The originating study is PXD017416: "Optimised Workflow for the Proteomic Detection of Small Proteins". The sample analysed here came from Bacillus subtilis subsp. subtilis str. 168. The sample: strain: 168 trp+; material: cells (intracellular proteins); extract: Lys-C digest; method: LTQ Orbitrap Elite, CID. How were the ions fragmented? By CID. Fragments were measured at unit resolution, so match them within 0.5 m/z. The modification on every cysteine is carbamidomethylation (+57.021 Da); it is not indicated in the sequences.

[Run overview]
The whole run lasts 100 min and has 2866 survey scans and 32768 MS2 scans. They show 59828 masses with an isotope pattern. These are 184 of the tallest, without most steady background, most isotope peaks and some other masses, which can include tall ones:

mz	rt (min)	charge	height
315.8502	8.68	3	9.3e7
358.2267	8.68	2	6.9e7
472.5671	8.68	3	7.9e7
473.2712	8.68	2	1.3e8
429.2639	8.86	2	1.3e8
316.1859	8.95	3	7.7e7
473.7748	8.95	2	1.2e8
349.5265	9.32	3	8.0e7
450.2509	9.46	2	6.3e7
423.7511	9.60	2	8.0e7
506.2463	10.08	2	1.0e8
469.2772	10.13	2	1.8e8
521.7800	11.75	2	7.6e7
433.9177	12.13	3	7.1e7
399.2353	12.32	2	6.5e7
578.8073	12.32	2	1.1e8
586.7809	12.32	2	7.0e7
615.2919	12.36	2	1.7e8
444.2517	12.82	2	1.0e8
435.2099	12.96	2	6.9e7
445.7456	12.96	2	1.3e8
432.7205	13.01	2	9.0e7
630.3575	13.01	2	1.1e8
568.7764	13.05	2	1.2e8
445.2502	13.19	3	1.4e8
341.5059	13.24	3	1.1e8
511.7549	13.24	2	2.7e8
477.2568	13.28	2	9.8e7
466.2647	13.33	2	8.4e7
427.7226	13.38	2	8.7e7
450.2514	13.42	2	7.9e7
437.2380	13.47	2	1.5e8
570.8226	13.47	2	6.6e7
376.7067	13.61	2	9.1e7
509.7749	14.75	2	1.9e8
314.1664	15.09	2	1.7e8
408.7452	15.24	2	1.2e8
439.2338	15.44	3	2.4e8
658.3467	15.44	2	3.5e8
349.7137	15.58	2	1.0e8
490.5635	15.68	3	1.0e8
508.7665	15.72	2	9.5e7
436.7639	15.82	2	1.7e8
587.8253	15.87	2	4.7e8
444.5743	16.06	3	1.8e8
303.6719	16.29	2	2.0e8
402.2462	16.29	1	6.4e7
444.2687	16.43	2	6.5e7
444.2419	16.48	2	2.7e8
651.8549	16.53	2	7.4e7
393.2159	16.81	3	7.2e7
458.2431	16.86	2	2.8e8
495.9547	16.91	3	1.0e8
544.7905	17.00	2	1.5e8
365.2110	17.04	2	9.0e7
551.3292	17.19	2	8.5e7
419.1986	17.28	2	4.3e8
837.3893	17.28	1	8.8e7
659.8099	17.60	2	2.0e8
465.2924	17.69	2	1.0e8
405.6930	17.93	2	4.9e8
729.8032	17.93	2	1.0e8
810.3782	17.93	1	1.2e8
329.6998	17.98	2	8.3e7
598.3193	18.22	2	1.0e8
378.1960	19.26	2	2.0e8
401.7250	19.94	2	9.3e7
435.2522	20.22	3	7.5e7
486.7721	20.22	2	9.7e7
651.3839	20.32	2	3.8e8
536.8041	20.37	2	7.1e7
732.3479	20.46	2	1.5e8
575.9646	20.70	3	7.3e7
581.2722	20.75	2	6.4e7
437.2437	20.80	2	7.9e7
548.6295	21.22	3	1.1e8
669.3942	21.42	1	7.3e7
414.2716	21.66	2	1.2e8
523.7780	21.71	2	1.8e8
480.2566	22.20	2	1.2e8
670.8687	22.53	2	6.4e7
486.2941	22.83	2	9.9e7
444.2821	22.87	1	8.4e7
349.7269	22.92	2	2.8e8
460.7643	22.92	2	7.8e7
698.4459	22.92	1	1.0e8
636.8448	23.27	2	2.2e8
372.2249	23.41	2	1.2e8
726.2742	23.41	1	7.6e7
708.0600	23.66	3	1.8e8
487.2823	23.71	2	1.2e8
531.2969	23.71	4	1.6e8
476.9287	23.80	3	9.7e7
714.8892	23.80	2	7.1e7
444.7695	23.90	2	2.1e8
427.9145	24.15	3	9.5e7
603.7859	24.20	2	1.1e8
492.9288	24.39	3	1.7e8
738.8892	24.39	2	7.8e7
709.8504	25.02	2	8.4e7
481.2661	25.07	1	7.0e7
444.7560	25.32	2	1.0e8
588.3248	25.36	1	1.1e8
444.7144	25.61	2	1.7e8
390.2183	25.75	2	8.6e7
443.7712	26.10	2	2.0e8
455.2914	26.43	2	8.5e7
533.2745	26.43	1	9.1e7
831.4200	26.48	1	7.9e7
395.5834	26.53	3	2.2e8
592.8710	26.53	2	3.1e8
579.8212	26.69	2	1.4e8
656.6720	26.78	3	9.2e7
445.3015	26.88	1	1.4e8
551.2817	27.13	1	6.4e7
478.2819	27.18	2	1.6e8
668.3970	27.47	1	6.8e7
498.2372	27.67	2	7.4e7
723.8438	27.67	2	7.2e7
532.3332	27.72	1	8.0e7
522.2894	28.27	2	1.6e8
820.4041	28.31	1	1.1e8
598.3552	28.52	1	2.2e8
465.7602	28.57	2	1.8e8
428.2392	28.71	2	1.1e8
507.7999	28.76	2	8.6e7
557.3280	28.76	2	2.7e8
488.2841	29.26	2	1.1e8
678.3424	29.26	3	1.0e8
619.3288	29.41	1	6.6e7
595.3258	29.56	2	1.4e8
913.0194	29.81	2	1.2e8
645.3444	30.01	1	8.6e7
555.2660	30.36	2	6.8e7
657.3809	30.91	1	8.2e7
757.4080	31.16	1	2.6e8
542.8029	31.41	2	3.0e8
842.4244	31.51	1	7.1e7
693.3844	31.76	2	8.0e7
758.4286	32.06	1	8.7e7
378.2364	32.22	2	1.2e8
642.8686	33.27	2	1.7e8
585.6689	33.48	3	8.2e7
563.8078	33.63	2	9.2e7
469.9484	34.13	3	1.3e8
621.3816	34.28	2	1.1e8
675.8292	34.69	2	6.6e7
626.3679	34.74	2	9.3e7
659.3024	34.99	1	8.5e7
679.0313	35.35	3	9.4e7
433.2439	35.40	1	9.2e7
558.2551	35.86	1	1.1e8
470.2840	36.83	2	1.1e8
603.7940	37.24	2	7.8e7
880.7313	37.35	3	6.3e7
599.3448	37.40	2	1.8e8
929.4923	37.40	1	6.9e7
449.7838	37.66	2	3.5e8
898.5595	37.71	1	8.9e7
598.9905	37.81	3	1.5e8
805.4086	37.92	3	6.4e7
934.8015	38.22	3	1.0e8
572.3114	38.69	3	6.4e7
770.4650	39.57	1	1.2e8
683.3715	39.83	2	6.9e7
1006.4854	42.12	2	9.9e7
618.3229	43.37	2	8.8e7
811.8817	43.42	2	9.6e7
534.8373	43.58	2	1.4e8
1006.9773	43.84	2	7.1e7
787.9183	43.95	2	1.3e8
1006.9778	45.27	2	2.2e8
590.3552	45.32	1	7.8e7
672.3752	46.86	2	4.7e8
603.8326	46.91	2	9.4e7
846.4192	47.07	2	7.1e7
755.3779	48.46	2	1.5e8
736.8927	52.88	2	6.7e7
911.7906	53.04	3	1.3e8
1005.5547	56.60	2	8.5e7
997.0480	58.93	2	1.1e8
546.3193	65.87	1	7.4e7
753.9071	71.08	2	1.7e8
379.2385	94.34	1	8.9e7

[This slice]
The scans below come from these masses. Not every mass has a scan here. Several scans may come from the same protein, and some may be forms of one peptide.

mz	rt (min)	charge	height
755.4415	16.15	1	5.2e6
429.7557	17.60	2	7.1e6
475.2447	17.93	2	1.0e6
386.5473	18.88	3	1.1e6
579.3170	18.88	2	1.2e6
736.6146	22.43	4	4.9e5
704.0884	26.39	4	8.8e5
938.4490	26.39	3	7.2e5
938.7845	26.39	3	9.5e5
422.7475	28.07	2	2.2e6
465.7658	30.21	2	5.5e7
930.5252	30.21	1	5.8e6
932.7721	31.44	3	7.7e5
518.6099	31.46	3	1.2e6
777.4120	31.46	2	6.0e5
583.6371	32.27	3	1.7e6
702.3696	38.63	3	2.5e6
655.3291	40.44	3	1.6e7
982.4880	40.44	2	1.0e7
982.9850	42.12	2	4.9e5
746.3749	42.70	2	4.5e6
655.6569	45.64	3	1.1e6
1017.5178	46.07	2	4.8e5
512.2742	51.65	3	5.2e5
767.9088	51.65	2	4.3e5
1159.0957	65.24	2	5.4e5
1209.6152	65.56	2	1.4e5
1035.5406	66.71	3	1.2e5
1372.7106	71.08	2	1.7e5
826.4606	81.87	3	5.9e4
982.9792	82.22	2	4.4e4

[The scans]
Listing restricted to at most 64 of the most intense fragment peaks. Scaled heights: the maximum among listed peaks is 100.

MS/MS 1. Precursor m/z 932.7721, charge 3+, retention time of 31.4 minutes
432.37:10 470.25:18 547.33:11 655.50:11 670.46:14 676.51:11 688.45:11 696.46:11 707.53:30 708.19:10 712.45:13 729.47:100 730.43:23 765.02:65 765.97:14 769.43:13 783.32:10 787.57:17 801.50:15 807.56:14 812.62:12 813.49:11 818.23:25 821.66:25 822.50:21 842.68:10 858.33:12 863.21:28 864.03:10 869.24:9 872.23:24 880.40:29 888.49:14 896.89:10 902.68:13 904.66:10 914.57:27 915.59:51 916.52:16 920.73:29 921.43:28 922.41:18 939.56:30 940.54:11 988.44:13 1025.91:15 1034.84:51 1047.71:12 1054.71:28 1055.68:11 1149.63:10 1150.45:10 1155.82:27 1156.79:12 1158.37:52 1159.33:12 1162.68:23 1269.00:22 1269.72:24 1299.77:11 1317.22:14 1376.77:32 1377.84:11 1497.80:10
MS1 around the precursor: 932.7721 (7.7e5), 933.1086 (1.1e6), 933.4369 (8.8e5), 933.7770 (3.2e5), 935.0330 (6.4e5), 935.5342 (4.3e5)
First choice: [-17.0265]-QQNKPNENPEHNDLTDPIPNEELK
Confidence: strong, 90%
Fragment ions:
| m/z | ion |
|---|---|
| 676.51 | b6-NH3 |
| 707.53 | b12^2+ |
| 712.45 | y6-NH3 |
| 729.47 | y6 |
| 730.43 | y6 M+1 |
| 765.02 | b13^2+ |
| 812.62 | b14-H2O^2+ |
| 818.23 | y14^2+ |
| 821.66 | b14^2+ |
| 842.68 | y7 |
| 863.21 | b15-H2O^2+ |
| 872.23 | b15^2+ |
| 920.73 | b16-H2O^2+ |
| 939.56 | y8 |
| 940.54 | y8 M+1 |
| 988.44 | y17^2+ |
| 1034.84 | b18^2+ |
| 1054.71 | y9 |
| 1055.68 | y9 M+1 |
| 1155.82 | y10 |
| 1156.79 | y10 M+1 |
| 1158.37 | y20^2+ |
| 1162.68 | b10 |
| 1269.00 | y11 or b22^2+ |
| 1299.77 | b11 |
| 1497.80 | y13 |

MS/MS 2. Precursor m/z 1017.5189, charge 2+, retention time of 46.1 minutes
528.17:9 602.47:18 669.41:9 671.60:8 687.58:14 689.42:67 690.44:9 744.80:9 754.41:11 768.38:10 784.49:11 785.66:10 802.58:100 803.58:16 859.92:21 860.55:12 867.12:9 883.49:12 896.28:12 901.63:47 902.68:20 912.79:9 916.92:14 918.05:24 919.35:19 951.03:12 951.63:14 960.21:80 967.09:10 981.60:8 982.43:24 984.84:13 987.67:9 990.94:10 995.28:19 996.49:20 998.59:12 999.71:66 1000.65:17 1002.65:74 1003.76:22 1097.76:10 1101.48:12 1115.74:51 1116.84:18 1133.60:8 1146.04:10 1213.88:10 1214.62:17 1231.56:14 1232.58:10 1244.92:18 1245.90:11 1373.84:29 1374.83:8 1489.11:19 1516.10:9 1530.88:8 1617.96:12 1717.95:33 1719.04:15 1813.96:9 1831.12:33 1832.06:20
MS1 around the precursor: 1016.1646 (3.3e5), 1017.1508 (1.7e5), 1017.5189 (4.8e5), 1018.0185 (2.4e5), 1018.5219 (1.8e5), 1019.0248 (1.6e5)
First choice: not identified

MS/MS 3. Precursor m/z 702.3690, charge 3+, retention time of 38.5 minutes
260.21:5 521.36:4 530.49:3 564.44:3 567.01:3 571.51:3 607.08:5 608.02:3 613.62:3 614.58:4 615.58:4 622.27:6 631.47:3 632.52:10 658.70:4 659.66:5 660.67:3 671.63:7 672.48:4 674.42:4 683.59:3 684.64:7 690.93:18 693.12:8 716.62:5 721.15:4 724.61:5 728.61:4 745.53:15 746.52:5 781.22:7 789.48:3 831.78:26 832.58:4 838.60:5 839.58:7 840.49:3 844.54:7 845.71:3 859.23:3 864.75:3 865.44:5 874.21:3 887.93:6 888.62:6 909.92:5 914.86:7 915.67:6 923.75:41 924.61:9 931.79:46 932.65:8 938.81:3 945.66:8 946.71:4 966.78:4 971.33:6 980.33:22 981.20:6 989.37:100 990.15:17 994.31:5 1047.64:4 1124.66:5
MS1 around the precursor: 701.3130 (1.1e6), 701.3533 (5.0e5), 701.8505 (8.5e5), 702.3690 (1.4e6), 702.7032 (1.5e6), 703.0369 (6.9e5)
First choice: KDSLTEDEELTVLSRELK
Confidence: very strong, 99%
Fragment ions:
| m/z | ion |
|---|---|
| 260.21 | y2 |
| 631.47 | b11^2+ |
| 632.52 | y5 |
| 674.42 | b6 |
| 716.62 | y12^2+ |
| 745.53 | y6 |
| 746.52 | y6 M+1 |
| 789.48 | b7 |
| 831.78 | y14^2+ |
| 844.54 | y7 |
| 845.71 | y7 M+1 |
| 923.75 | b16^2+ |
| 931.79 | y16^2+ |
| 945.66 | y8 |
| 946.71 | y8 M+1 |
| 980.33 | b17^2+ or y17-H2O^2+ |
| 989.37 | y17^2+ |
| 1047.64 | b9 |

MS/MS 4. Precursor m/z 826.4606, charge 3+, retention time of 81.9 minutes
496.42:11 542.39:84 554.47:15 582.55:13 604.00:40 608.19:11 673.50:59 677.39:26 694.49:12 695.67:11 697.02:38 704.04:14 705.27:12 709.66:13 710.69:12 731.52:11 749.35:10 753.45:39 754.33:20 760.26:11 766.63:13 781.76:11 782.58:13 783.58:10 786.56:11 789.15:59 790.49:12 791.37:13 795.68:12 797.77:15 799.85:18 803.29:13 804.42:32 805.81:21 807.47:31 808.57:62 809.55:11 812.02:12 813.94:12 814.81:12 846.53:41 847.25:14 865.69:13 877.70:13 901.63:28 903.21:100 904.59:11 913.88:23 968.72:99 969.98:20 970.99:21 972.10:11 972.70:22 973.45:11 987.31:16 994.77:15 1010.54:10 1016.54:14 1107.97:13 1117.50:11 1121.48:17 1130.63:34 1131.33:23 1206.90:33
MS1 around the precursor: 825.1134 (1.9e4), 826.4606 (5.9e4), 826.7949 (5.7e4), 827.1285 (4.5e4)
First choice: unassigned

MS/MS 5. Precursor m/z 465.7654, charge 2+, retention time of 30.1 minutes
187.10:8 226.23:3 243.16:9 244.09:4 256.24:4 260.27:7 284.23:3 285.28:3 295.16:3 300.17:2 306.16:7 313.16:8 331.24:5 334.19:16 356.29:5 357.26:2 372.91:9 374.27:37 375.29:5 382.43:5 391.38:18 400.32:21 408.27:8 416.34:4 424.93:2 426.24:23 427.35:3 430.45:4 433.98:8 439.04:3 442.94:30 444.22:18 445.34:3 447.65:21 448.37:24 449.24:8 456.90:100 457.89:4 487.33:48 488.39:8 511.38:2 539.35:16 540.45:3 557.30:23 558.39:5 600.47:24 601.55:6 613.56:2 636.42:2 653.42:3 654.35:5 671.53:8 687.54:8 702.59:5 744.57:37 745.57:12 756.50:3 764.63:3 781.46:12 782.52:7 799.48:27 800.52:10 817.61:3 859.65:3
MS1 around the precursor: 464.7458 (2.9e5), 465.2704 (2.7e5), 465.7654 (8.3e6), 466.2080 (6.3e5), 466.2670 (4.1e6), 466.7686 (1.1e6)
First choice: ADGSLINKL
Confidence: very strong, 99%
Fragment ions:
| m/z | ion |
|---|---|
| 187.10 | b2 |
| 226.23 | b3-H2O |
| 243.16 | y2-NH3 |
| 260.27 | y2 |
| 313.16 | b4-H2O |
| 331.24 | b4 |
| 356.29 | y3-H2O |
| 372.91 | y7^2+ |
| 374.27 | y3 |
| 375.29 | y3 M+1 |
| 400.32 | b8^2+ |
| 426.24 | b5-H2O |
| 427.35 | b5-H2O M+1 |
| 444.22 | b5 |
| 445.34 | b5 M+1 |
| 456.90 | parent-H2O^2+ |
| 487.33 | y4 |
| 488.39 | y4 M+1 |
| 539.35 | b6-H2O |
| 540.45 | b6-H2O M+1 |
| 557.30 | b6 |
| 558.39 | b6 M+1 |
| 600.47 | y5 |
| 601.55 | y5 M+1 |
| 653.42 | b7-H2O |
| 654.35 | b7-NH3 |
| 687.54 | y6 |
| 744.57 | y7 |
| 745.57 | y7 M+1 |
| 781.46 | b8-H2O |
| 799.48 | b8 |
| 800.52 | b8 M+1 |
| 859.65 | y8 |

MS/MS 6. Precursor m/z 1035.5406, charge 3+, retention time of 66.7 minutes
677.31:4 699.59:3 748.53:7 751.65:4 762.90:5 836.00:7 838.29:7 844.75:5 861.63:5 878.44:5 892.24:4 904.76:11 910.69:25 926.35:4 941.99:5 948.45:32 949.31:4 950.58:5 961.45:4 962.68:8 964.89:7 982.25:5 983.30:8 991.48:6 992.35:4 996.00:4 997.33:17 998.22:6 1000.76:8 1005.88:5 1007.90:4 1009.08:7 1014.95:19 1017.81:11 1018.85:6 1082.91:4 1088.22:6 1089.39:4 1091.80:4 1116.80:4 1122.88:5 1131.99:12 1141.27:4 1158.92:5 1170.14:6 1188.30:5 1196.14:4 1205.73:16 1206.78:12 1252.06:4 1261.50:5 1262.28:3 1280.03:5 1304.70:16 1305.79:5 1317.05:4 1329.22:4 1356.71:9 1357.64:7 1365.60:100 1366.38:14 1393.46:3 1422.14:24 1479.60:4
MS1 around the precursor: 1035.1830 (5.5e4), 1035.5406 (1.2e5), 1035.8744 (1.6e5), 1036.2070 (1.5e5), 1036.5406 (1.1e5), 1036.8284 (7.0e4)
First choice: VYLPEQLSEEELRTIVNETIAEVGASSK
Confidence: very strong, 99%
Fragment ions:
| m/z | ion |
|---|---|
| 748.53 | y8 |
| 838.29 | y16^2+ |
| 861.63 | y9 |
| 904.76 | y25-H2O^3+ |
| 910.69 | y25^3+ |
| 948.45 | y26^3+ |
| 962.68 | y10 |
| 1088.22 | y20^2+ |
| 1091.80 | y11 |
| 1131.99 | y21^2+ |
| 1188.30 | y22^2+ |
| 1205.73 | y12 |
| 1206.78 | y12 M+1 |
| 1304.70 | y13 |
| 1305.79 | y13 M+1 |
| 1365.60 | y25^2+ |
| 1422.14 | y26^2+ |

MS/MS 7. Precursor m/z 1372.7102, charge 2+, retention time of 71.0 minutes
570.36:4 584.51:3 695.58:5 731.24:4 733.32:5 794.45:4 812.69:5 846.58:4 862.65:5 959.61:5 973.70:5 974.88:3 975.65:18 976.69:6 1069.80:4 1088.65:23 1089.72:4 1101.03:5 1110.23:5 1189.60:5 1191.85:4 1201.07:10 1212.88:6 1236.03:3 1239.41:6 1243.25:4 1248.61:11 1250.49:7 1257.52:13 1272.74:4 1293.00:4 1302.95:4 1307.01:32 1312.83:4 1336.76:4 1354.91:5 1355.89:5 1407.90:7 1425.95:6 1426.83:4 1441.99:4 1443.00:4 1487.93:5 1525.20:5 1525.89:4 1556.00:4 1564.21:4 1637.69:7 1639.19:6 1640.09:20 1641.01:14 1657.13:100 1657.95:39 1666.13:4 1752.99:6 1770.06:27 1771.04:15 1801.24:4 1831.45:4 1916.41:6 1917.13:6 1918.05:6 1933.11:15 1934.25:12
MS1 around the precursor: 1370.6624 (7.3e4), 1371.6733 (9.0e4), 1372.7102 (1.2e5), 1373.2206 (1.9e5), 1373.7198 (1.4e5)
First choice: ELDILEVYLPEQLSEEELRTIVN
Confidence: strong, 90%
Fragment ions:
| m/z | ion |
|---|---|
| 695.58 | b6-H2O |
| 794.45 | b7-H2O |
| 812.69 | b7 |
| 973.70 | y8 |
| 974.88 | y8 M+1 |
| 975.65 | b8 |
| 976.69 | b8 M+1 |
| 1088.65 | b9 |
| 1089.72 | b9 M+1 |
| 1189.60 | y10 |
| 1201.07 | b20^2+ |
| 1257.52 | b21^2+ |
| 1307.01 | b22^2+ |
| 1425.95 | b12-NH3 |
| 1426.83 | b12-NH3 M+1 |
| 1556.00 | b13 |
| 1657.13 | y14 |
| 1657.95 | y14 M+1 |
| 1752.99 | y15-NH3 |
| 1770.06 | y15 |
| 1771.04 | y15 M+1 |
| 1933.11 | y16 |
| 1934.25 | y16 M+1 |

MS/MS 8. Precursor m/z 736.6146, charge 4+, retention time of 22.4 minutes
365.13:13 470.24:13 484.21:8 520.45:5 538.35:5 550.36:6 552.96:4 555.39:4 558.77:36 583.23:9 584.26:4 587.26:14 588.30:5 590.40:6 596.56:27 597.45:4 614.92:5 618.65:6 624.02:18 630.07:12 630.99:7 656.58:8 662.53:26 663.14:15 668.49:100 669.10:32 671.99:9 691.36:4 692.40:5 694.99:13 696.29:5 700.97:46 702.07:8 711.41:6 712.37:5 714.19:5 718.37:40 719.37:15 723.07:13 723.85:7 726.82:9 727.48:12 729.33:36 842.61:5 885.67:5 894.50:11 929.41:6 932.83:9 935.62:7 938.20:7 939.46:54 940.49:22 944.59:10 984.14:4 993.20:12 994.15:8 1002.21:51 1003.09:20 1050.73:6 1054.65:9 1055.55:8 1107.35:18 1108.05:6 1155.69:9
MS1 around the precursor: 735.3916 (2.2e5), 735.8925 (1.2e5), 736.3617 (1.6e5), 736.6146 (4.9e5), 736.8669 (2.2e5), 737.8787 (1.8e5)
First choice: KQQNKPNENPEHNDLTDPIPNEELK selected as M+2
Confidence: moderate, 80%
Competing matches: KQQNKPNEN[+0.9840]PEHNDLTDPIPNEELK selected as M+1 (very weak, 10%)
A deamidated peptide is hard to tell from a heavier isotope of the unmodified one.
Fragment ions (top candidate):
| m/z | ion |
|---|---|
| 365.13 | y6^2+ |
| 470.24 | y8^2+ |
| 484.21 | b8^2+ |
| 558.77 | b14^3+ |
| 596.56 | b15^3+ |
| 630.07 | b16^3+ |
| 668.49 | b17^3+ |
| 692.40 | y12^2+ |
| 700.97 | b18^3+ |
| 711.41 | y6-H2O |
| 723.07 | b12^2+ |
| 729.33 | y6 |
| 842.61 | y7 |
| 939.46 | y8 |
| 940.49 | y8 M+1 |
| 944.59 | b16^2+ |
| 993.20 | b17-H2O^2+ |
| 1002.21 | b17^2+ |
| 1050.73 | b18^2+ |
| 1054.65 | y9 |
| 1107.35 | b19^2+ |
| 1155.69 | y10 or b20^2+ |

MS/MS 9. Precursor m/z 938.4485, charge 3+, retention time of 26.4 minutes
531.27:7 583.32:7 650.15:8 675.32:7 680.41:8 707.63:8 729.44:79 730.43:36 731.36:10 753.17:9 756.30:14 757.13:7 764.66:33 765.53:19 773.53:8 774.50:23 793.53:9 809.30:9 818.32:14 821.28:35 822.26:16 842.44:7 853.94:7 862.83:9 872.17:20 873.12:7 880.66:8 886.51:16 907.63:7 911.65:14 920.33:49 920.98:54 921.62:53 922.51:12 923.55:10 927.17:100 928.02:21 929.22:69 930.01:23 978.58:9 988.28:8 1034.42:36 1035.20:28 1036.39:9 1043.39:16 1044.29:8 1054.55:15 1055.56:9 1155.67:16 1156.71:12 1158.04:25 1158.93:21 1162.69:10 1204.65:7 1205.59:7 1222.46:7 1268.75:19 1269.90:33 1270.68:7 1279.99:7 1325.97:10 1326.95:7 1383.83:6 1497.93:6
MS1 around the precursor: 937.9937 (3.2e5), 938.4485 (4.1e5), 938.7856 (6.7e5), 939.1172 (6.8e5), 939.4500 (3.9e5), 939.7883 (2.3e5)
Compared with scan 1, this peptide measures about 17.03 Da heavier. Shared peaks include scan 1's y6, y7, y9, y10, y13, y14^2+, y17^2+ and y20^2+. Moved by the same mass, divided by the ion's charge: scan 1's b13^2+ to 773.53, b15^2+ to 880.66, b18^2+ to 1043.39.
First choice: QQNKPNENPEHNDLTDPIPNEELK
Confidence: strong, 90%
Fragment ions:
| m/z | ion |
|---|---|
| 729.44 | y6 |
| 730.43 | y6 M+1 |
| 764.66 | b13-H2O^2+ |
| 773.53 | b13^2+ |
| 818.32 | y14^2+ |
| 842.44 | y7 |
| 880.66 | b15^2+ |
| 929.22 | b16-H2O^2+ |
| 988.28 | y17^2+ |
| 1043.39 | b18^2+ |
| 1054.55 | y9 |
| 1055.56 | y9 M+1 |
| 1155.67 | y10 |
| 1156.71 | y10 M+1 |
| 1158.04 | y20^2+ |
| 1222.46 | y21^2+ |
| 1268.75 | y11 |
| 1383.83 | y12 |
| 1497.93 | y13 |

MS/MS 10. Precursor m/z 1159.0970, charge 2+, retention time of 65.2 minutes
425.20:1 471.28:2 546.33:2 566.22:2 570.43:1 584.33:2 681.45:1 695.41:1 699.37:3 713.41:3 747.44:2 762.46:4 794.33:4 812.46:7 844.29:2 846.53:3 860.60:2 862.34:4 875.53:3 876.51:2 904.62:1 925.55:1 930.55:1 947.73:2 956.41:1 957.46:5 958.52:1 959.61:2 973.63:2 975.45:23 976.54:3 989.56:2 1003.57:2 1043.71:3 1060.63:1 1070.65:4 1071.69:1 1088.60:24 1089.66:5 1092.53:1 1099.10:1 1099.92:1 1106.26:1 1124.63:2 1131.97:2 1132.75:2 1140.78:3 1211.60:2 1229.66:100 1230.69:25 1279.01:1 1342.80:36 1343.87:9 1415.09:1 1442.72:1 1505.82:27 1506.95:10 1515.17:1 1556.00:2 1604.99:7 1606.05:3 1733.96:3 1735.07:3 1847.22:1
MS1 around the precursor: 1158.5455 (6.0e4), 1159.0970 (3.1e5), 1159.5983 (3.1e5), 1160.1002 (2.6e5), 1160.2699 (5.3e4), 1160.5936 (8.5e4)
Relative to scan 7, this peptide measures about 427.23 Da lighter. The peaks in common include that scan's b7, b8, b9 and b13. Shifted by that mass: scan 7's y8 to 546.33 (y4 here), y10 to 762.46 (y6 here), y14 to 1229.66 (y10 here), y15 to 1342.80 (y11 here), y16 to 1505.82 (y12 here).
First choice: ELDILEVYLPEQLSEEELR
Confidence: very strong, 99%
Fragment ions:
| m/z | ion |
|---|---|
| 546.33 | y4 |
| 584.33 | b5 |
| 713.41 | b6 |
| 762.46 | y6 |
| 812.46 | b7 |
| 875.53 | y7 |
| 876.51 | y7 M+1 |
| 957.46 | b8-H2O |
| 958.52 | b8-H2O M+1 |
| 975.45 | b8 |
| 976.54 | b8 M+1 |
| 1003.57 | y8 |
| 1070.65 | b9-H2O |
| 1071.69 | b9-H2O M+1 |
| 1088.60 | b9 |
| 1089.66 | b9 M+1 |
| 1132.75 | y9 |
| 1229.66 | y10 |
| 1230.69 | y10 M+1 |
| 1342.80 | y11 |
| 1343.87 | y11 M+1 |
| 1505.82 | y12 |
| 1506.95 | y12 M+1 |
| 1556.00 | b13 |
| 1604.99 | y13 |
| 1606.05 | y13 M+1 |
| 1733.96 | y14 |
| 1735.07 | y14 M+1 |

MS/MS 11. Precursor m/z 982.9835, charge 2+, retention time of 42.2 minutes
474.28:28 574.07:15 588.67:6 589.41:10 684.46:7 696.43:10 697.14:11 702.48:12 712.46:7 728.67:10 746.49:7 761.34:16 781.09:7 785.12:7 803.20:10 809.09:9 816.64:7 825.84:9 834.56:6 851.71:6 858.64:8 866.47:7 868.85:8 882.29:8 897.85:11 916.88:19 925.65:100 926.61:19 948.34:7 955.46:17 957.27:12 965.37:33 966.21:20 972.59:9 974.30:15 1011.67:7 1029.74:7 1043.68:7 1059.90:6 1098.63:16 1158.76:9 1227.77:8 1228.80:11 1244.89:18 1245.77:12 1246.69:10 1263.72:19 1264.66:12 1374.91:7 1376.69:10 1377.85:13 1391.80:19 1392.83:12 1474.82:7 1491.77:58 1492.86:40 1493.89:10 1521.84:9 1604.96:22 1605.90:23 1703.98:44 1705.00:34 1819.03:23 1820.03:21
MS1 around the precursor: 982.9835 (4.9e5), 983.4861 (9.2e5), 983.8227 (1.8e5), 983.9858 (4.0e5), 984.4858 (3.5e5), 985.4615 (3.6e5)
First choice: DSLQEFSN[+0.9840]ANRLDLVDK
Confidence: moderate, 70%
Competing matches: DSLQ[+0.9840]EFSNANRLDLVDK (very weak, 20%)
The peaks do not settle the modification site.
Fragment ions (top candidate):
| m/z | ion |
|---|---|
| 589.41 | y5 |
| 684.46 | y6-H2O |
| 697.14 | y12^2+ |
| 702.48 | b6-H2O or y6 |
| 746.49 | b13^2+ |
| 803.20 | b14^2+ |
| 816.64 | y14-H2O^2+ |
| 825.84 | y14^2+ |
| 858.64 | y7 |
| 882.29 | y15^2+ |
| 925.65 | y16^2+ |
| 972.59 | y8 |
| 974.30 | parent-H2O^2+ |
| 1043.68 | y9 |
| 1158.76 | y10 |
| 1227.77 | y11-H2O |
| 1228.80 | y11-NH3 |
| 1263.72 | b11 |
| 1264.66 | b11 M+1 |
| 1374.91 | y12-H2O |
| 1376.69 | b12 |
| 1392.83 | y12 |
| 1474.82 | b13-NH3 |
| 1491.77 | b13 |
| 1492.86 | b13 M+1 |
| 1521.84 | y13 |
| 1604.96 | b14 |
| 1605.90 | b14 M+1 |
| 1703.98 | b15 |
| 1705.00 | b15 M+1 |
| 1819.03 | b16 |
| 1820.03 | b16 M+1 |

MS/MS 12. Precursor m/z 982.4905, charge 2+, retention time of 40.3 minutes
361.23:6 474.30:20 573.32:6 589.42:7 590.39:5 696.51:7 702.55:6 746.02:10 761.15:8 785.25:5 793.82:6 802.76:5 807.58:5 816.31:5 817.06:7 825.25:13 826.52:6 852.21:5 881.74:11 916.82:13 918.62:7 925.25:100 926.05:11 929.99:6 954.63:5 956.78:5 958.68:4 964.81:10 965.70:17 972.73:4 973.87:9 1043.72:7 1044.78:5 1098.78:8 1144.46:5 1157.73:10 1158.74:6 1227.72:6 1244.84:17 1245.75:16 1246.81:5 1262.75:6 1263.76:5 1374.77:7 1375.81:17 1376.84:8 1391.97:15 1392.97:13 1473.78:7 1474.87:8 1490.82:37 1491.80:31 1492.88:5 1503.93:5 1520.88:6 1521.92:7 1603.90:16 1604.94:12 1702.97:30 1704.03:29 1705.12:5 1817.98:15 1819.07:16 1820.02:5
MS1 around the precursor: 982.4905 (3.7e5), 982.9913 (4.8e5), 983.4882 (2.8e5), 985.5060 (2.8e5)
First choice: DSLQEFSNANRLDLVDK
Confidence: very strong, 99%
Fragment ions:
| m/z | ion |
|---|---|
| 361.23 | y3 |
| 474.30 | y4 |
| 573.32 | b5 |
| 589.42 | y5 |
| 696.51 | y12^2+ |
| 702.55 | y6 |
| 746.02 | b13^2+ |
| 761.15 | y13^2+ |
| 807.58 | b7 |
| 825.25 | y14^2+ |
| 881.74 | y15^2+ |
| 925.25 | y16^2+ |
| 954.63 | y8-H2O |
| 972.73 | y8 |
| 973.87 | parent-H2O^2+ |
| 1043.72 | y9 |
| 1044.78 | y9 M+1 |
| 1157.73 | y10 |
| 1158.74 | y10 M+1 |
| 1227.72 | y11-NH3 |
| 1244.84 | y11 |
| 1245.75 | y11 M+1 |
| 1262.75 | b11 |
| 1263.76 | b11 M+1 |
| 1374.77 | y12-NH3 |
| 1375.81 | b12 |
| 1376.84 | b12 M+1 |
| 1391.97 | y12 |
| 1392.97 | y12 M+1 |
| 1473.78 | b13-NH3 |
| 1474.87 | b13-NH3 M+1 |
| 1490.82 | b13 |
| 1491.80 | b13 M+1 |
| 1503.93 | y13-NH3 |
| 1520.88 | y13 |
| 1521.92 | y13 M+1 |
| 1603.90 | b14 |
| 1604.94 | b14 M+1 |
| 1702.97 | b15 |
| 1704.03 | b15 M+1 |
| 1817.98 | b16 |
| 1819.07 | b16 M+1 |

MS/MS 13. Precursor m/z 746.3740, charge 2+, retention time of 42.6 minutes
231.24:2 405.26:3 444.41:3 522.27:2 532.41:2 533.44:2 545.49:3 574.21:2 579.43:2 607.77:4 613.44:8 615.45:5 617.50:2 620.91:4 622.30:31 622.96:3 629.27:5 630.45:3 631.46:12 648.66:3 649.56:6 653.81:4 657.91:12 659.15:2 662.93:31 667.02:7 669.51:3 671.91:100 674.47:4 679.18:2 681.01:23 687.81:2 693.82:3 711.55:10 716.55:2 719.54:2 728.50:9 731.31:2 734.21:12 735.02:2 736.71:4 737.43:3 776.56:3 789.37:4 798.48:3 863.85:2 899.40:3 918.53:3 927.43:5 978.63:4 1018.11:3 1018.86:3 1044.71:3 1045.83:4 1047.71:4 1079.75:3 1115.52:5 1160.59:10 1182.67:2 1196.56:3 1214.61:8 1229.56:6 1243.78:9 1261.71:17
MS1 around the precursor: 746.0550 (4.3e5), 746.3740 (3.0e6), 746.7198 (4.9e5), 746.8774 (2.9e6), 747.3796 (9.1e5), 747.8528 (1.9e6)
Compared with scan 3, this peptide measures about 613.35 Da lighter. Recurring here: that scan's b6, b7, b9 and b11^2+. Shifted by that mass: that scan's y7 to 231.24 (y2 here).
First choice: KDSLTEDEELTVL
Confidence: very strong, 99%
Fragment ions:
| m/z | ion |
|---|---|
| 231.24 | y2 |
| 444.41 | b4 |
| 545.49 | b5 |
| 622.30 | b11-H2O^2+ |
| 631.46 | b11^2+ |
| 671.91 | b12-H2O^2+ |
| 674.47 | b6 |
| 681.01 | b12^2+ |
| 789.37 | b7 |
| 918.53 | b8 |
| 1047.71 | b9 |
| 1160.59 | b10 |
| 1243.78 | b11-H2O |
| 1261.71 | b11 |

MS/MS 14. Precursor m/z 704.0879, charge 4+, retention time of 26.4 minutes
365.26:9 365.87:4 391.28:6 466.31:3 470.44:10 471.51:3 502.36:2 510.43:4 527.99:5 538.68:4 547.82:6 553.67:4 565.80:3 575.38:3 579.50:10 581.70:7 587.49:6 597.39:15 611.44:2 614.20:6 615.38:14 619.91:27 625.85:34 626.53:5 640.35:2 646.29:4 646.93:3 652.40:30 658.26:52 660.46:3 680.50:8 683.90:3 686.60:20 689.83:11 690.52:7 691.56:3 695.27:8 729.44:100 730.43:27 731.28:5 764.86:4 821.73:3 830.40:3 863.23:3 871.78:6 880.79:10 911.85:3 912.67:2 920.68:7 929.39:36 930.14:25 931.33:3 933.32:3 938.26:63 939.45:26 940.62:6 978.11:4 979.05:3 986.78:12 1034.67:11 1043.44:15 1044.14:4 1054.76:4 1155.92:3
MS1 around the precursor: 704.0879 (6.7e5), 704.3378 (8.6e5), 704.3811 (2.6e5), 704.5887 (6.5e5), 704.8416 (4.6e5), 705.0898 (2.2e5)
First choice: QQNKPNENPEHNDLTDPIPNEELK
Confidence: strong, 90%
Fragment ions:
| m/z | ion |
|---|---|
| 365.26 | y6^2+ |
| 470.44 | y8^2+ |
| 625.85 | b16^3+ |
| 658.26 | b17^3+ |
| 729.44 | y6 |
| 730.43 | y6 M+1 |
| 880.79 | b15^2+ |
| 929.39 | b16-H2O^2+ or b16-NH3^2+ |
| 938.26 | b16^2+ |
| 986.78 | b17^2+ |
| 1043.44 | b18^2+ or y18-H2O^2+ |

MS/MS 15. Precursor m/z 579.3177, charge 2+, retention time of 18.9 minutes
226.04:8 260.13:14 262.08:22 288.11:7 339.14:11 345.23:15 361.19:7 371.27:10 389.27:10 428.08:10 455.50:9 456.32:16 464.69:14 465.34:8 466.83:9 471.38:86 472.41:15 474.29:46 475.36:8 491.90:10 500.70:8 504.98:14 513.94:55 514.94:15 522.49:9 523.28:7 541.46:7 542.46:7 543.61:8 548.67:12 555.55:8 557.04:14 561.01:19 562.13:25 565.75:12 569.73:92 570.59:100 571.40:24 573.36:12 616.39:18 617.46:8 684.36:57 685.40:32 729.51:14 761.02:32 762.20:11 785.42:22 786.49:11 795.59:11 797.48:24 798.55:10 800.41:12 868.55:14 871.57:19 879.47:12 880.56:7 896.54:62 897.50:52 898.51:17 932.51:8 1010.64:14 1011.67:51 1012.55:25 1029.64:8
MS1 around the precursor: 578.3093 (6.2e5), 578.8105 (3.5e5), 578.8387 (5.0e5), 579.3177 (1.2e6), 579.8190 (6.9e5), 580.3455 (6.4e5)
Compared with scan 12, the neutral mass is about 806.35 Da lighter. The peaks in common include that scan's y3 and y4. Moved by the same mass: scan 12's b11 to 456.32 (b4 here), b13 to 684.36 (b6 here), b14 to 797.48 (b7 here), b15 to 896.54 (b8 here), b16 to 1011.67 (b9 here).
First choice: NANRLDLVDK
Confidence: very strong, 99%
Fragment ions:
| m/z | ion |
|---|---|
| 262.08 | y2 |
| 361.19 | y3 |
| 456.32 | b4 |
| 474.29 | y4 |
| 475.36 | y4 M+1 |
| 522.49 | y9^2+ |
| 541.46 | a5 |
| 570.59 | parent-H2O^2+ |
| 684.36 | b6 |
| 685.40 | b6 M+1 |
| 797.48 | b7 |
| 798.55 | b7 M+1 |
| 868.55 | a8 |
| 879.47 | b8-NH3 |
| 880.56 | b8-NH3 M+1 |
| 896.54 | b8 |
| 1011.67 | b9 |
| 1012.55 | b9 M+1 |

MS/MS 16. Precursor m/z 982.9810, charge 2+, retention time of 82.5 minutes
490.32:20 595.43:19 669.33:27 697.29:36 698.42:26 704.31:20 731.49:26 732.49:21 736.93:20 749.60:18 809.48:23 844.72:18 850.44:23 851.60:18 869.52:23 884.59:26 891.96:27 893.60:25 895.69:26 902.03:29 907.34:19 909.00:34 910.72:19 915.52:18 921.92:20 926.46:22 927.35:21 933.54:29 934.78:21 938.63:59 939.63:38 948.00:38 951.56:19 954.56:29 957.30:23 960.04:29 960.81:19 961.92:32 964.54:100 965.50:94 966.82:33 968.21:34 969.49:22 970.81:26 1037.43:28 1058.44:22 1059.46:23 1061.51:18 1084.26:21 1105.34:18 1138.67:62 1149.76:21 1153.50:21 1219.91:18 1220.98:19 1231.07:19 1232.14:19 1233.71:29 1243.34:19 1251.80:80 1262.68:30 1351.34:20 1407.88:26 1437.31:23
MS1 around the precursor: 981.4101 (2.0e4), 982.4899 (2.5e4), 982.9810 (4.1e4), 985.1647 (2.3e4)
First choice: none found

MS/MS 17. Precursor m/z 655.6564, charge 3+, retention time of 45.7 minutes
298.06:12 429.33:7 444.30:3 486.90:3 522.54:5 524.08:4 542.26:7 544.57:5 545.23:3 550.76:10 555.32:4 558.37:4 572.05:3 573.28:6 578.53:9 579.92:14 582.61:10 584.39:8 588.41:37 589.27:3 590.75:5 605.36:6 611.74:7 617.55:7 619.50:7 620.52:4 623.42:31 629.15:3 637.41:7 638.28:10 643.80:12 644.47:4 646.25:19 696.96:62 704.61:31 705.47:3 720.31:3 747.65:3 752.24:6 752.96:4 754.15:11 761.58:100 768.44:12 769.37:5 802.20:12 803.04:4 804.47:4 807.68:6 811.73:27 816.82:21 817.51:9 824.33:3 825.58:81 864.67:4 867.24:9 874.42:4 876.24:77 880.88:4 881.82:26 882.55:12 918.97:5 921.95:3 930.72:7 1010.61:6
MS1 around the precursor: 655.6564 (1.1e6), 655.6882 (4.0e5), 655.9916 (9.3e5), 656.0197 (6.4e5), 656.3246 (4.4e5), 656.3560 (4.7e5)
Compared with scan 12, the neutral mass is about 0.98 Da heavier. Recurring here: that scan's b5, y12^2+, y13^2+, y14^2+ and y15^2+.
First choice: DSLQEFSN[+0.9840]ANRLDLVDK
Confidence: weak, 60%
Competing matches: DSLQEFSNAN[+0.9840]RLDLVDK (very weak, 35%)
The peaks do not settle the modification site.
Fragment ions (top candidate):
| m/z | ion |
|---|---|
| 298.06 | b3-H2O |
| 444.30 | b4 |
| 486.90 | y8^2+ |
| 522.54 | y9^2+ |
| 550.76 | y14^3+ |
| 555.32 | b5-H2O |
| 573.28 | b5 |
| 579.92 | y10^2+ |
| 588.41 | y15^3+ |
| 623.42 | y11^2+ |
| 696.96 | y12^2+ |
| 720.31 | b6 |
| 761.58 | y13^2+ |
| 825.58 | y14^2+ |
| 881.82 | y15^2+ |

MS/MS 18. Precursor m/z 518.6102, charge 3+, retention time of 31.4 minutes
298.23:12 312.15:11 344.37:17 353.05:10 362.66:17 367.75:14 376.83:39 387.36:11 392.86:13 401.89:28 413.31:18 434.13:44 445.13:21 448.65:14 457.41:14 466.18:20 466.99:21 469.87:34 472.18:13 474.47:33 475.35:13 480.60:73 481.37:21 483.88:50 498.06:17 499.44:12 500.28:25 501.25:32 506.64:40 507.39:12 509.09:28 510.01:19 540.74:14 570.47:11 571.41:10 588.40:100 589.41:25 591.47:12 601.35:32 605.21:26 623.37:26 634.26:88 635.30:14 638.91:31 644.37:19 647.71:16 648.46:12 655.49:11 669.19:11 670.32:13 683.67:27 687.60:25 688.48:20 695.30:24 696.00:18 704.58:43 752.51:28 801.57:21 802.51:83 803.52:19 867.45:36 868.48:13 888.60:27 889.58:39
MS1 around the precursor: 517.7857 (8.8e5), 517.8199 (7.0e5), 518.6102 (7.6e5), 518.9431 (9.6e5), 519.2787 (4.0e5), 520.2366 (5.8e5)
First choice: AEHVSVEDVNTIIK
Confidence: very strong, 99%
Fragment ions:
| m/z | ion |
|---|---|
| 376.83 | b7^2+ |
| 401.89 | y7^2+ |
| 434.13 | b8^2+ |
| 474.47 | y4 |
| 475.35 | y4 M+1 |
| 483.88 | b9^2+ |
| 540.74 | b10^2+ |
| 570.47 | y5-H2O |
| 588.40 | y5 |
| 589.41 | y5 M+1 |
| 591.47 | b11^2+ |
| 623.37 | b6 |
| 638.91 | b12-H2O^2+ |
| 687.60 | y6 |
| 704.58 | b13^2+ |
| 752.51 | b7 |
| 802.51 | y7 |
| 803.52 | y7 M+1 |
| 867.45 | b8 |
| 868.48 | b8 M+1 |

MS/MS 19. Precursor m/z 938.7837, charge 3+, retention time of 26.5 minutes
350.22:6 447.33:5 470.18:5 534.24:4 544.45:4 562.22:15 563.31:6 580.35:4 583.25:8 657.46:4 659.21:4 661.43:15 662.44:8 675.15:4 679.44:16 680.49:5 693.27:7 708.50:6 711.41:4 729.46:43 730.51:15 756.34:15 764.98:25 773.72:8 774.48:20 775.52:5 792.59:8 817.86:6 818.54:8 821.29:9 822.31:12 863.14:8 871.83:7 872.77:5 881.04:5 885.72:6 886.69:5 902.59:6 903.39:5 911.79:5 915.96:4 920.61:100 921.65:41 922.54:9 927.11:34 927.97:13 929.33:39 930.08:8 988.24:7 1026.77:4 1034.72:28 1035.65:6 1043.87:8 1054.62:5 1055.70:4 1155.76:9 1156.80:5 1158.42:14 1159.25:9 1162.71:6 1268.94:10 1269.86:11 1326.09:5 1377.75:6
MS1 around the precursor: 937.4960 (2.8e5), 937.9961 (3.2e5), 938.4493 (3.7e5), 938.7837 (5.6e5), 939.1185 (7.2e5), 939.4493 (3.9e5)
First choice: QQNKPNENPEHNDLTDPIPNEELK selected as M+1
Confidence: very weak, 35%
Competing matches: QQNKPNEN[+0.9840]PEHNDLTDPIPNEELK (very weak, 15%); QQNKPN[+0.9840]ENPEHNDLTDPIPNEELK (very weak, 15%); QQNKPNENPEHN[+0.9840]DLTDPIPNEELK (very weak, 10%); other (very weak, 25%)
A deamidated peptide is hard to tell from a heavier isotope of the unmodified one.
Fragment ions (top candidate):
| m/z | ion |
|---|---|
| 711.41 | y6-H2O |
| 729.46 | y6 |
| 730.51 | y6 M+1 |
| 773.72 | b13^2+ |
| 929.33 | b16-H2O^2+ |
| 988.24 | y17^2+ |
| 1054.62 | y9 |
| 1155.76 | y10 |
| 1156.80 | y10 M+1 |
| 1158.42 | y20^2+ |
| 1162.71 | b10-NH3 |
| 1268.94 | y11 or b22-H2O^2+ |

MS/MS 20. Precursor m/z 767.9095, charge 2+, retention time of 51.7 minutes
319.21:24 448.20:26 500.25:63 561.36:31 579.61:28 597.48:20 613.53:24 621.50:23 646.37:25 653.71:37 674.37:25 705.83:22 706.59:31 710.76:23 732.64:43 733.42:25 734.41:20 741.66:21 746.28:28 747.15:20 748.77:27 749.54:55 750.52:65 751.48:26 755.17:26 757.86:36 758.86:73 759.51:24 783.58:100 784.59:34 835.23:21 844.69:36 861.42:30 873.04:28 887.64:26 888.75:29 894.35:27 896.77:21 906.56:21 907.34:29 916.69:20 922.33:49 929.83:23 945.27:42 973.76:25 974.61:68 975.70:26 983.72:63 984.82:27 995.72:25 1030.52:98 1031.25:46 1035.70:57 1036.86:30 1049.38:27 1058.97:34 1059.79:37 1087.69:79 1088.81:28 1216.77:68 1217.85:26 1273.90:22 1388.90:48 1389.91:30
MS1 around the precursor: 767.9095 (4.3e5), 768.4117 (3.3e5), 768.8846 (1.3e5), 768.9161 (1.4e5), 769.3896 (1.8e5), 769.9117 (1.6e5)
First choice: IRDDLFTLLEGDK
Confidence: very strong, 99%
Fragment ions:
| m/z | ion |
|---|---|
| 319.21 | y3 |
| 448.20 | y4 |
| 500.25 | b4 |
| 561.36 | y5 |
| 613.53 | b5 |
| 674.37 | y6 |
| 758.86 | parent-H2O^2+ |
| 861.42 | b7 |
| 922.33 | y8 |
| 974.61 | b8 |
| 975.70 | b8 M+1 |
| 1035.70 | y9 |
| 1036.86 | y9 M+1 |
| 1087.69 | b9 |
| 1088.81 | b9 M+1 |
| 1216.77 | b10 |
| 1217.85 | b10 M+1 |
| 1273.90 | b11 |
| 1388.90 | b12 |
| 1389.91 | b12 M+1 |

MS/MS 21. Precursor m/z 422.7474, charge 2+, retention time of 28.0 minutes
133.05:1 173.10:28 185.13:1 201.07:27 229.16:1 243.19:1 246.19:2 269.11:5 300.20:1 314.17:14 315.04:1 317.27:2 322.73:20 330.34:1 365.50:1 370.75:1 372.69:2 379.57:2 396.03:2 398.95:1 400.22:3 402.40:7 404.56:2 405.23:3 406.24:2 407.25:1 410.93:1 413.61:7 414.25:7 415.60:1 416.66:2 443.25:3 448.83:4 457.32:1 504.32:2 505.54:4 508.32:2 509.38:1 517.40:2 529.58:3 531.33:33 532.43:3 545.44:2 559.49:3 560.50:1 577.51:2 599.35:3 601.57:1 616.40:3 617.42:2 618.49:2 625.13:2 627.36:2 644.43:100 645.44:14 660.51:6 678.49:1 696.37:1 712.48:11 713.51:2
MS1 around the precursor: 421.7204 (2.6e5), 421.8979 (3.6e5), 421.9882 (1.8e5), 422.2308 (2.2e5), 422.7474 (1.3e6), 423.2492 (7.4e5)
First choice: SLLERLN
Confidence: very strong, 99%
Fragment ions:
| m/z | ion |
|---|---|
| 173.10 | a2 |
| 201.07 | b2 |
| 314.17 | b3 |
| 322.73 | y5^2+ |
| 402.40 | y3 |
| 443.25 | b4 |
| 531.33 | y4 |
| 532.43 | y4 M+1 |
| 599.35 | b5 |
| 627.36 | y5-NH3 |
| 644.43 | y5 |
| 645.44 | y5 M+1 |
| 712.48 | b6 |
| 713.51 | b6 M+1 |

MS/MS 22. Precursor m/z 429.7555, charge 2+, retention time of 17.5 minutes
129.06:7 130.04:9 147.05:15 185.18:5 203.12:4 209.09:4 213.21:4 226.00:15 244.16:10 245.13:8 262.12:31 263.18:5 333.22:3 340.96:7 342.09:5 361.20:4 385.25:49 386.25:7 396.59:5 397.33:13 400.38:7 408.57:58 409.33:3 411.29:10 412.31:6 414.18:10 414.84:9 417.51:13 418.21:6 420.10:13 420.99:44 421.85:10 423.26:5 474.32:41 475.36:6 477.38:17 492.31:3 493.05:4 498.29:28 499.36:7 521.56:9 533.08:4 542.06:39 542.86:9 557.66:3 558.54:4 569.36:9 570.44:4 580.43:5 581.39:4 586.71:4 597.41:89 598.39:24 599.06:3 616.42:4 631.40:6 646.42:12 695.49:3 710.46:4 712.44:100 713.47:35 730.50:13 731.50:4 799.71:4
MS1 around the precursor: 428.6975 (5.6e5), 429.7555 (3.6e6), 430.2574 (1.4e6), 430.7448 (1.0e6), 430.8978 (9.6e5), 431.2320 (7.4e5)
Relative to scan 15, this peptide measures about 299.12 Da lighter. The peaks in common include scan 15's y2, y3 and y4. Shifted by that mass: that scan's b6 to 385.25 (b3 here), b7 to 498.29 (b4 here), b8 to 597.41 (b5 here), b9 to 712.44 (b6 here).
First choice: RLDLVDK
Confidence: strong, 95%
Fragment ions:
| m/z | ion |
|---|---|
| 130.04 | y1-NH3 |
| 147.05 | y1 |
| 244.16 | y2-H2O |
| 262.12 | y2 |
| 361.20 | y3 |
| 385.25 | b3 |
| 386.25 | b3 M+1 |
| 420.99 | parent-H2O^2+ |
| 474.32 | y4 |
| 475.36 | y4 M+1 |
| 498.29 | b4 |
| 499.36 | b4 M+1 |
| 569.36 | a5 |
| 580.43 | b5-NH3 |
| 597.41 | b5 |
| 598.39 | b5 M+1 |
| 695.49 | b6-NH3 |
| 712.44 | b6 |
| 713.47 | b6 M+1 |

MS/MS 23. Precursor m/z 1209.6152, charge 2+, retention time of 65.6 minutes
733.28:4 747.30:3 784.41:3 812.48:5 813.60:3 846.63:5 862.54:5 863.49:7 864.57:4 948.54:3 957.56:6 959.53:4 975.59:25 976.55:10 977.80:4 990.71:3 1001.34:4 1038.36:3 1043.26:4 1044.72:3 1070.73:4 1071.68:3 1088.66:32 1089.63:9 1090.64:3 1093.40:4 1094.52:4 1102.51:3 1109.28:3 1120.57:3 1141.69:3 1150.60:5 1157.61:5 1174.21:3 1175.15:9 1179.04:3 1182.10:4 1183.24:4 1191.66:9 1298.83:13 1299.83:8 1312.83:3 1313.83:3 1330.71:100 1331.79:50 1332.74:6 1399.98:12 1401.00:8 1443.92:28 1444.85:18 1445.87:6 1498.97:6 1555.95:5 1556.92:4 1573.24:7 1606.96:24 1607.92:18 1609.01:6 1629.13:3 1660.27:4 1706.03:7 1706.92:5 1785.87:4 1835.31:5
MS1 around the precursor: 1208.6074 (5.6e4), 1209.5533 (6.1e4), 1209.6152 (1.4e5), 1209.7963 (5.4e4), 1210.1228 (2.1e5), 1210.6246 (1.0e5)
Against scan 10, the neutral mass is about 101.04 Da heavier. The peaks in common include scan 10's b7, b8, b9 and b13. Moved by the same mass: scan 10's y6 to 863.49 (y7 here), y7 to 976.55 (y8 here), y10 to 1330.71 (y11 here), y11 to 1443.92 (y12 here), y12 to 1606.96 (y13 here).
First choice: ELDILEVYLPEQLSEEELRT
Confidence: strong, 90%
Fragment ions:
| m/z | ion |
|---|---|
| 812.48 | b7 |
| 813.60 | b7 M+1 |
| 863.49 | y7 |
| 864.57 | y7 M+1 |
| 957.56 | b8-H2O |
| 959.53 | y8-NH3 |
| 975.59 | b8 |
| 976.55 | y8 |
| 1070.73 | b9-H2O |
| 1088.66 | b9 |
| 1089.63 | b9 M+1 |
| 1330.71 | y11 |
| 1331.79 | y11 M+1 |
| 1443.92 | y12 |
| 1444.85 | y12 M+1 |
| 1555.95 | b13 |
| 1556.92 | b13 M+1 |
| 1606.96 | y13 |
| 1607.92 | y13 M+1 |
| 1706.03 | y14 |
| 1706.92 | y14 M+1 |

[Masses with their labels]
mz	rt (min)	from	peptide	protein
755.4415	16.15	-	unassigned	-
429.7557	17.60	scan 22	RLDLVDK	yqeY
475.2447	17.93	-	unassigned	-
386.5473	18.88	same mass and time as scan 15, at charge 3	NANRLDLVDK	yqeY
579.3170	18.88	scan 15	NANRLDLVDK	yqeY
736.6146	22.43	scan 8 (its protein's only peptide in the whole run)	KQQNKPNENPEHNDLTDPIPNEELK selected as M+2 (uncertain)	yczO (rests on one peptide)
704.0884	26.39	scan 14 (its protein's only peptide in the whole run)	QQNKPNENPEHNDLTDPIPNEELK	yczO (rests on one peptide)
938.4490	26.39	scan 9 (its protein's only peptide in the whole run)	QQNKPNENPEHNDLTDPIPNEELK	yczO (rests on one peptide)
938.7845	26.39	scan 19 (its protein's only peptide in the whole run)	QQNKPNENPEHNDLTDPIPNEELK selected as M+1 (only a guess)	yczO, if the peptide is right (rests on one peptide)
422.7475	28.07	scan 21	SLLERLN	yqeY
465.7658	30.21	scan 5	ADGSLINKL	yqeY
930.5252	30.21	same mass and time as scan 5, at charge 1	ADGSLINKL	yqeY
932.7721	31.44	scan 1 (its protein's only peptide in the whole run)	[-17.0265]-QQNKPNENPEHNDLTDPIPNEELK	yczO (rests on one peptide)
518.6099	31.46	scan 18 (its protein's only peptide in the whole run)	AEHVSVEDVNTIIK	yqzD (rests on one peptide)
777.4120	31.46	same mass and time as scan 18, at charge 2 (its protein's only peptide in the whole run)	AEHVSVEDVNTIIK	yqzD (rests on one peptide)
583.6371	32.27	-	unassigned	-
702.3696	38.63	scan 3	KDSLTEDEELTVLSRELK	yqeY
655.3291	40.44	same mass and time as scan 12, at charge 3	DSLQEFSNANRLDLVDK	yqeY
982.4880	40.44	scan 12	DSLQEFSNANRLDLVDK	yqeY
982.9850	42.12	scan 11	DSLQEFSN[+0.9840]ANRLDLVDK (site uncertain)	yqeY
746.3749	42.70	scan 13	KDSLTEDEELTVL	yqeY
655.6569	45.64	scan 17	DSLQEFSN[+0.9840]ANRLDLVDK (site uncertain)	yqeY
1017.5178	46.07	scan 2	unassigned	-
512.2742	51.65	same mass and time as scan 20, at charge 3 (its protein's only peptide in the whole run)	IRDDLFTLLEGDK	yclM (rests on one peptide)
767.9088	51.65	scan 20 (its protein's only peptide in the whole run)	IRDDLFTLLEGDK	yclM (rests on one peptide)
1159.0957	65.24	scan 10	ELDILEVYLPEQLSEEELR	yqeY
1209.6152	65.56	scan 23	ELDILEVYLPEQLSEEELRT	yqeY
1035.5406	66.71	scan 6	VYLPEQLSEEELRTIVNETIAEVGASSK	yqeY
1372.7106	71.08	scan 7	ELDILEVYLPEQLSEEELRTIVN	yqeY
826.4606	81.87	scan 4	unassigned	-
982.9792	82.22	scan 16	unassigned	-

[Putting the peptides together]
- Scans 1, 8, 9 and 14: 2 peptides of Uncharacterized protein YczO (yczO, C0H3V3). These scans cover residues 5-29 of its 54 residues. Scan 19 may belong here too.
- Scans 3, 5, 6, 7, 10, 11, 12, 13, 15, 17, 21, 22 and 23: 11 peptides of Uncharacterized protein YqeY (yqeY, P54464). These scans cover residues 2-8, 42-59, 63-79, 83-116 and 134-142 of its 148 residues.